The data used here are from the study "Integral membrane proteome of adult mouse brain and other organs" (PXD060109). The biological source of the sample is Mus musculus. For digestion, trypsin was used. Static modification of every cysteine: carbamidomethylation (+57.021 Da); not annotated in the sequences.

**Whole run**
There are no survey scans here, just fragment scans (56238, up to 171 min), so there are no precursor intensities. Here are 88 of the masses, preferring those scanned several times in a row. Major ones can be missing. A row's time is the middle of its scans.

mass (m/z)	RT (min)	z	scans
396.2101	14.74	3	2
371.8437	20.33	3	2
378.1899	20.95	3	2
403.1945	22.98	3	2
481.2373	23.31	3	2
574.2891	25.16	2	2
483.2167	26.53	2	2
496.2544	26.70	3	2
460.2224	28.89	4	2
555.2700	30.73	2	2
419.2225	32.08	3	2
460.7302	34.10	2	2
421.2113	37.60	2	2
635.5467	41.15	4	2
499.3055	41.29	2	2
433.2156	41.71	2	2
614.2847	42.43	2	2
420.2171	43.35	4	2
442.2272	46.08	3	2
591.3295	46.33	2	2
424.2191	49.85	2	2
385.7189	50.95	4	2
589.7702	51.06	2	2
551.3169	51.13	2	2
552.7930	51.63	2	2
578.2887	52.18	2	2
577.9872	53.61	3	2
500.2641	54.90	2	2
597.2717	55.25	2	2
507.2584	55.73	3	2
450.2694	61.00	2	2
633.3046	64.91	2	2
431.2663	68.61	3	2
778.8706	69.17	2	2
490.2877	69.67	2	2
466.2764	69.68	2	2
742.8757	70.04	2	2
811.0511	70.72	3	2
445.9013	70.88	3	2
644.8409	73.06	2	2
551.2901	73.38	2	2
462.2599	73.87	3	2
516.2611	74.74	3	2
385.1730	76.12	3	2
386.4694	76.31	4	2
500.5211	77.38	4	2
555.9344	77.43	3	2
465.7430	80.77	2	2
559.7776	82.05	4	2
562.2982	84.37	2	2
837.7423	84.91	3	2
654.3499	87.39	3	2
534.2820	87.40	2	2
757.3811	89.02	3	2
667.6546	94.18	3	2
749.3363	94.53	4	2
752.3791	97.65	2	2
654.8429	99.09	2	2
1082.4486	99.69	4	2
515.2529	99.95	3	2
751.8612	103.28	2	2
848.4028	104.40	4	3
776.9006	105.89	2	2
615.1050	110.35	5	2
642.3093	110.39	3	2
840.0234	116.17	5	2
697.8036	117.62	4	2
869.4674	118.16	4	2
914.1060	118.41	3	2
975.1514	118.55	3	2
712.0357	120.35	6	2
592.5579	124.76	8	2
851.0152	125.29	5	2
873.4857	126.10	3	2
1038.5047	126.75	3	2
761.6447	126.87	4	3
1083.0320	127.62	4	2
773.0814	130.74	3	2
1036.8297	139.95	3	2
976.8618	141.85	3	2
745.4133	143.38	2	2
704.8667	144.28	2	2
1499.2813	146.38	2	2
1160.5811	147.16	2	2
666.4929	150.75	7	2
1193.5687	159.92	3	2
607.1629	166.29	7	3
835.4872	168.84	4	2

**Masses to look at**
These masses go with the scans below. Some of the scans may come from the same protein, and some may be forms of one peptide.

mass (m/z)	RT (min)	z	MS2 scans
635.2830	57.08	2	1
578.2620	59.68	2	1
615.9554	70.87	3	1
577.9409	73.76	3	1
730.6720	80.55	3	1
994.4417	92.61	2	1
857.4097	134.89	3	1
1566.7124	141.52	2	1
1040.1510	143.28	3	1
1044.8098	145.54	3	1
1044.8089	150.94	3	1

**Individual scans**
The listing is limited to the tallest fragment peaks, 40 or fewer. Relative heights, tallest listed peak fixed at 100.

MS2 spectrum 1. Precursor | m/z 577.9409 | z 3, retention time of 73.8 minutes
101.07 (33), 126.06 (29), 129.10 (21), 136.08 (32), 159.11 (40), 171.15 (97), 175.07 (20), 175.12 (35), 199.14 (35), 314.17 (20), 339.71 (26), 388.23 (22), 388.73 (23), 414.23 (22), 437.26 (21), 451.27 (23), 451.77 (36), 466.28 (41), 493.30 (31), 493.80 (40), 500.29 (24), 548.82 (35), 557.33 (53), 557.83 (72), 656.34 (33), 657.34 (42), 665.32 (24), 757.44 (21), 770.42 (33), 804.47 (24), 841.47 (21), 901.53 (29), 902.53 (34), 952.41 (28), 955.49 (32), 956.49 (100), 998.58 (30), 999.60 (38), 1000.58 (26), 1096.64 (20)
Top hit: DSSLDFNETKGVYEK, low, 60%; else something else, low, 40%
Annotated peaks: y11++ at 665.32; y1-H2O+ at 129.10; a2+ at 175.07; imm Y at 136.08

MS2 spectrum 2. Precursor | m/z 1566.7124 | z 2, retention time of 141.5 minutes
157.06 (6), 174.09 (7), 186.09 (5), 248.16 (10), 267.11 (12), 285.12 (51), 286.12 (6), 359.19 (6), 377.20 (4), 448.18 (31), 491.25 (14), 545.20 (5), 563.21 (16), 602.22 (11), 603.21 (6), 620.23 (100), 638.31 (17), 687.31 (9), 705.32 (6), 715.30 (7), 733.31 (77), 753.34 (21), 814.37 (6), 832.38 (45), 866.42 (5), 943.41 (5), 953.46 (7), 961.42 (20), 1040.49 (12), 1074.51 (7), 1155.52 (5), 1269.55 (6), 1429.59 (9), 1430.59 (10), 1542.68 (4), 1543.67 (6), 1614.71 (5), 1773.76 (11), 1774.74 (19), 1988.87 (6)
Top hit: [+27.9949]-AGQYDGLVELATICALCNDSSLDFNETK, fairly high, 90%
Annotated peaks: y2+ at 248.16; y3+ at 377.20; y4+ at 491.25; y5+ at 638.31; y6+ at 753.34; y7+ at 866.42; y8+ at 953.46; y9+ at 1040.49; y10+ at 1155.52; y11+ at 1269.55; y12+ at 1429.59; y13+ at 1542.68; b2+ at 157.06; b3+ at 285.12; b4+ at 448.18; b5+ at 563.21; b6+ at 620.23; b7+ at 733.31; b8+ at 832.38; b9+ at 961.42; b10+ at 1074.51; y3-H2O+ at 359.19; b3-H2O+ at 267.11; b5-H2O+ at 545.20; b6-H2O+ at 602.22; b7-H2O+ at 715.30; b8-H2O+ at 814.37; b9-H2O+ at 943.41; a7+ at 705.32; internal-GQ at 186.09; y12+ iso1 at 1430.59; y13+ iso1 at 1543.67

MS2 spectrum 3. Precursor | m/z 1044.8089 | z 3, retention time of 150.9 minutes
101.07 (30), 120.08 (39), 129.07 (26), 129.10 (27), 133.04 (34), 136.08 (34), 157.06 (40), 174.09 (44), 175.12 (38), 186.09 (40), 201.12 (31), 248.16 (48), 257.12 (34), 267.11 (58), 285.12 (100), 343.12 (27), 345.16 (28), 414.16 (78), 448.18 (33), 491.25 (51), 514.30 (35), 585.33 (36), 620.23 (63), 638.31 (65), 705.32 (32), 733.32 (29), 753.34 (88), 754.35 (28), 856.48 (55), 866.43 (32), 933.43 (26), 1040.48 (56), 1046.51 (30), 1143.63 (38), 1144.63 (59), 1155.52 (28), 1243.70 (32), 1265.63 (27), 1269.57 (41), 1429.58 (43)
Same neutral mass as scan 2, at another charge, but 9 min later. The peaks in common include scan 2's y4+, y5+, y6+, y7+, y9+, y10+, y11+ and y12+.
Top hit: [+27.9949]-AGQYDGLVELATICALCNDSSLDFNETK, medium, 75%; else something else, very low, 25%
Annotated peaks: y2+ at 248.16; y4+ at 491.25; y5+ at 638.31; y6+ at 753.34; y7+ at 866.43; y9+ at 1040.48; y10+ at 1155.52; y11+ at 1269.57; y12+ at 1429.58; b2+ at 157.06; b3+ at 285.12; b4+ at 448.18; b6+ at 620.23; b7+ at 733.32; y1-H2O+ at 129.10; b3-H2O+ at 267.11; a2+ at 129.07; a3+ at 257.12; internal-GQ at 186.09; internal-SL at 201.12; internal-ICA at 345.16; imm Q at 101.07; imm F at 120.08; imm C(cam) at 133.04; imm Y at 136.08

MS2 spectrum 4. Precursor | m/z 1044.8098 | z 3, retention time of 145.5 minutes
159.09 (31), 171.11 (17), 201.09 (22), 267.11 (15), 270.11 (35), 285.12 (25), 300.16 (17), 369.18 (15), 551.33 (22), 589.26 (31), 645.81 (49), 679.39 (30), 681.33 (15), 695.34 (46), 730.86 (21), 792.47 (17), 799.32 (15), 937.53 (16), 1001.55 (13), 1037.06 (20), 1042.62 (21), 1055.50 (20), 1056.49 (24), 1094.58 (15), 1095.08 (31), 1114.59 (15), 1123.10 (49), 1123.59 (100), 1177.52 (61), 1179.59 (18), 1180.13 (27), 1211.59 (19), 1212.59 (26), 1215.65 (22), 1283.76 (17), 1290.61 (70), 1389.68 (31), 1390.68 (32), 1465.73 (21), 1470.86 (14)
Top hit: unidentified

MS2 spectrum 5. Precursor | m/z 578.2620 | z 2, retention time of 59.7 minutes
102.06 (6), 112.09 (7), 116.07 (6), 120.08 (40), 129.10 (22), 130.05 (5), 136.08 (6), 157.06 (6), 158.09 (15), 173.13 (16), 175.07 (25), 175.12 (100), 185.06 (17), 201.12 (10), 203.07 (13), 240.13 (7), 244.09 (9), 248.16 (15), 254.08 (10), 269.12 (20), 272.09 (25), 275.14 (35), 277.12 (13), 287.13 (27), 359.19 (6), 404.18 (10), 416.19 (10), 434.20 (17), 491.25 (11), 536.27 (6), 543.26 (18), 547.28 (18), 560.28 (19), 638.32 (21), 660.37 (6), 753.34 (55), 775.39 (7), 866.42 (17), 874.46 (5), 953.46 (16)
Relative to scan 2, the neutral mass is about 1976.90 Da lighter. The peaks in common include that scan's y2+, y4+, y5+, y6+, y7+ and y8+.
Top hit: DSSLDFNETK, high, 99%
Annotated peaks: y2+ at 248.16; y4+ at 491.25; y5+ at 638.32; y6+ at 753.34; y7+ at 866.42; y8+ at 953.46; b2+ at 203.07; y1-H2O+ at 129.10; y3-H2O+ at 359.19; b2-H2O+ at 185.06; b3-H2O+ at 272.09; a2+ at 175.07; imm E at 102.06; imm F at 120.08

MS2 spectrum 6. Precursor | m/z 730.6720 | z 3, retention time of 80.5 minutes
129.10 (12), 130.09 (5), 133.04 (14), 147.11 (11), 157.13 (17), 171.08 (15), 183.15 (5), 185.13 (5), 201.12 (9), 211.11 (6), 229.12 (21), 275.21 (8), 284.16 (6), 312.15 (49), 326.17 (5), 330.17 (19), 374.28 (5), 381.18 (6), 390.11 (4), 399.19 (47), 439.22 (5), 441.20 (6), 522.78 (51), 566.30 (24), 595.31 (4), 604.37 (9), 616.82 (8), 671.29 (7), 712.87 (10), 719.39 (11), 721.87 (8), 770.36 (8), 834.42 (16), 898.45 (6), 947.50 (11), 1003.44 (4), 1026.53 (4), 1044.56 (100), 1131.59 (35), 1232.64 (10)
Top hit: ALCNDSSLDFNETKGVYEK, fairly high, 85%; else something else, very low, 15%
Annotated peaks: y1+ at 147.11; y3+ at 439.22; y5+ at 595.31; y12++ at 721.87; y17++ at 1003.44; b2+ at 185.13; y1-H2O+ at 129.10; y1-NH3+ at 130.09; y3-H2O++ at 211.11; a2+ at 157.13; imm C(cam) at 133.04

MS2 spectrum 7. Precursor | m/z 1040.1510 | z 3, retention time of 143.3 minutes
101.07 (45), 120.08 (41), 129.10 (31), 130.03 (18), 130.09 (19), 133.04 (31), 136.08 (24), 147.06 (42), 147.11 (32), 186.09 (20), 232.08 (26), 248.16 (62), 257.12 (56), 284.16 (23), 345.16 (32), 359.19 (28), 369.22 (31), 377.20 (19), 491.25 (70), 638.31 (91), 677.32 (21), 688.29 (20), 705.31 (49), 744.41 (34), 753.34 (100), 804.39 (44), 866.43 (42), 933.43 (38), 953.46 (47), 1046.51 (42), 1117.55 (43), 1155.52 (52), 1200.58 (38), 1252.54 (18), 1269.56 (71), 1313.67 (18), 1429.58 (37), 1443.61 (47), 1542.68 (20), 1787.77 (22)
Top hit: unassigned

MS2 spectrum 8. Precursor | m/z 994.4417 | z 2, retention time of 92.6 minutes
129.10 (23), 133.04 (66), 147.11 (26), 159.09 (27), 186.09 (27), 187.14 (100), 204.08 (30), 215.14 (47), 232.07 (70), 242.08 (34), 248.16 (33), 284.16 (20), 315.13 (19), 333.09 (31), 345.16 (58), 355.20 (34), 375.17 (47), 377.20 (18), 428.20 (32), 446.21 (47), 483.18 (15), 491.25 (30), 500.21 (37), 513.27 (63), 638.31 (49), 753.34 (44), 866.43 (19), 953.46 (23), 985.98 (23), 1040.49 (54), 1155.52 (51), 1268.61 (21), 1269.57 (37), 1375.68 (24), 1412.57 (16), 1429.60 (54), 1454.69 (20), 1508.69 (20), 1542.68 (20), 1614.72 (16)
Relative to scan 5, this peptide measures about 832.36 Da heavier. Shared peaks include that scan's y2+, y4+, y5+, y6+, y7+ and y8+.
Top hit: TICALCNDSSLDFNETK, high, 99%
Annotated peaks: y1+ at 147.11; y2+ at 248.16; y3+ at 377.20; y4+ at 491.25; y5+ at 638.31; y6+ at 753.34; y7+ at 866.43; y8+ at 953.46; y9+ at 1040.49; y10+ at 1155.52; y11+ at 1269.57; y12+ at 1429.60; y13+ at 1542.68; b2+ at 215.14; b3+ at 375.17; b4+ at 446.21; y1-H2O+ at 129.10; y12-NH3+ at 1412.57; b4-H2O+ at 428.20; a2+ at 187.14; internal-CA-CO at 204.08; internal-CA at 232.07; internal-ICA at 345.16; imm C(cam) at 133.04

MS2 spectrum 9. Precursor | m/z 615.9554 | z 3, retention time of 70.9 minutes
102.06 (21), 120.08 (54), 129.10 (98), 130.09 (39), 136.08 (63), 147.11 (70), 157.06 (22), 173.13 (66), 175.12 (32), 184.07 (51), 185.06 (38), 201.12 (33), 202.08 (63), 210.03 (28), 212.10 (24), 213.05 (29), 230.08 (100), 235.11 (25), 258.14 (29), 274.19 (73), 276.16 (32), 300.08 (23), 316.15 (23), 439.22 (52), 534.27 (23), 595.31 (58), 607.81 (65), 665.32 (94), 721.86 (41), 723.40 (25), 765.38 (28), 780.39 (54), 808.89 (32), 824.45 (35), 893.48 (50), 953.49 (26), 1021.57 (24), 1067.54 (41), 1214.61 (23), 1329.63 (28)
Compared with scan 6, the neutral mass is about 344.15 Da lighter. The peaks in common include scan 6's y1+, y3+, y5+ and y12++.
Top hit: NDSSLDFNETKGVYEK, high, 99%
Annotated peaks: y1+ at 147.11; y2+ at 276.16; y3+ at 439.22; y5+ at 595.31; y6+ at 723.40; y7+ at 824.45; y8+ at 953.49; y9+ at 1067.54; y9++ at 534.27; y10+ at 1214.61; y10++ at 607.81; y11+ at 1329.63; y11++ at 665.32; y12++ at 721.86; y13++ at 765.38; y14++ at 808.89; b2+ at 230.08; y1-H2O+ at 129.10; y1-NH3+ at 130.09; y2-H2O+ at 258.14; b2-NH3+ at 213.05; b3-NH3+ at 300.08; a2+ at 202.08; internal-SL-CO at 173.13; internal-SL at 201.12; internal-SLD at 316.15; imm E at 102.06; imm F at 120.08; imm Y at 136.08

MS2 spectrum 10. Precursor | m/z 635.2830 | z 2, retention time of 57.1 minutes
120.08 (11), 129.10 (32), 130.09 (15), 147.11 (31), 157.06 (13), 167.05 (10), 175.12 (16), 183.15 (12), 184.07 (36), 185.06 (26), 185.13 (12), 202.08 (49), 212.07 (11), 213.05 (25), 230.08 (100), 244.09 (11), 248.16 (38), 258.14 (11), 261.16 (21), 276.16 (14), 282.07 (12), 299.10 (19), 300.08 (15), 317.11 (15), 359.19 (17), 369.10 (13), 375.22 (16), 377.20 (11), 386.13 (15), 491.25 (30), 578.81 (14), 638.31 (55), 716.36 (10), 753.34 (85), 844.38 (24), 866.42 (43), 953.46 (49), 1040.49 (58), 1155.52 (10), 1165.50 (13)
Compared with scan 5, this peptide measures about 114.04 Da heavier. The peaks in common include scan 5's y2+, y4+, y5+, y6+, y7+ and y8+. Moved by the same mass: that scan's b2+ to 317.11 (b3+ here).
Top hit: NDSSLDFNETK, high, 99%
Annotated peaks: y1+ at 147.11; y2+ at 248.16; y3+ at 377.20; y4+ at 491.25; y5+ at 638.31; y6+ at 753.34; y7+ at 866.42; y8+ at 953.46; y9+ at 1040.49; y10+ at 1155.52; b2+ at 230.08; b3+ at 317.11; y1-H2O+ at 129.10; y1-NH3+ at 130.09; y3-H2O+ at 359.19; b2-H2O+ at 212.07; b2-NH3+ at 213.05; b3-H2O+ at 299.10; b3-NH3+ at 300.08; b4-H2O+ at 386.13; a2+ at 202.08; internal-NE at 244.09; imm F at 120.08

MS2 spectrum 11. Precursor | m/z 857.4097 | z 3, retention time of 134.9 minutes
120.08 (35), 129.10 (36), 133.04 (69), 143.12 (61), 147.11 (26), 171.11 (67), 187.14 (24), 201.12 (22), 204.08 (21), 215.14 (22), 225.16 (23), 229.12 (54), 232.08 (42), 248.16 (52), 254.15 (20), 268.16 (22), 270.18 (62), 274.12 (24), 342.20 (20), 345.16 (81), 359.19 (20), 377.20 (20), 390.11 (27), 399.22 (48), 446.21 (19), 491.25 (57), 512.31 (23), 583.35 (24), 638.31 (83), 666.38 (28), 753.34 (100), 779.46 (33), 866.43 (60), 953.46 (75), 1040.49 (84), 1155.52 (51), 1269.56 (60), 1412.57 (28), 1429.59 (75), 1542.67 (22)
Relative to scan 8, this peptide measures about 582.34 Da heavier. Recurring here: scan 8's y6+, y7+, y8+, y9+, y10+, y11+, y12+ and y13+.
Top hit: GLVELATICALCNDSSLDFNETK, high, 99%
Annotated peaks: y1+ at 147.11; y2+ at 248.16; y3+ at 377.20; y4+ at 491.25; y5+ at 638.31; y6+ at 753.34; y7+ at 866.43; y8+ at 953.46; y9+ at 1040.49; y10+ at 1155.52; y11+ at 1269.56; y12+ at 1429.59; y13+ at 1542.67; b2+ at 171.11; b3+ at 270.18; b4+ at 399.22; b5+ at 512.31; b6+ at 583.35; y1-H2O+ at 129.10; y3-H2O+ at 359.19; y12-NH3+ at 1412.57; b7-H2O+ at 666.38; b8-H2O+ at 779.46; a2+ at 143.12; internal-TI-CO at 187.14; internal-SL at 201.12; internal-CA-CO at 204.08; internal-TI at 215.14; internal-VE at 229.12; internal-CA at 232.08; internal-IC at 274.12; internal-LVE at 342.20; internal-ICA at 345.16; internal-CND at 390.11; internal-ATIC at 446.21; imm F at 120.08; imm C(cam) at 133.04

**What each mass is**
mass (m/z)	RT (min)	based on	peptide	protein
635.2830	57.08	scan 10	NDSSLDFNETK	Atp2a1
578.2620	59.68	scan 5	DSSLDFNETK	Atp2a1
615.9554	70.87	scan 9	NDSSLDFNETKGVYEK	Atp2a1
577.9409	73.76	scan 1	DSSLDFNETKGVYEK (uncertain)	Atp2a1, if the peptide is right
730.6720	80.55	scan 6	ALCNDSSLDFNETKGVYEK	Atp2a1
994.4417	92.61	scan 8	TICALCNDSSLDFNETK	Atp2a1
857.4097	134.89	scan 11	GLVELATICALCNDSSLDFNETK	Atp2a1
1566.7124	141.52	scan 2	[+27.9949]-AGQYDGLVELATICALCNDSSLDFNETK	Atp2a1
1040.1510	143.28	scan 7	not assigned	-
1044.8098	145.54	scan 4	not assigned	-
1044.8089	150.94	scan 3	[+27.9949]-AGQYDGLVELATICALCNDSSLDFNETK (uncertain)	Atp2a1, if the peptide is right

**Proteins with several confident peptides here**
- Scans 2, 5, 6, 8, 9, 10 and 11: 7 peptides of Sarcoplasmic/endoplasmic reticulum calcium ATPase 1 (Atp2a1, Q8R429). These scans cover residues 404-436 of its 994 residues. Scans 1 and 3 may belong here too.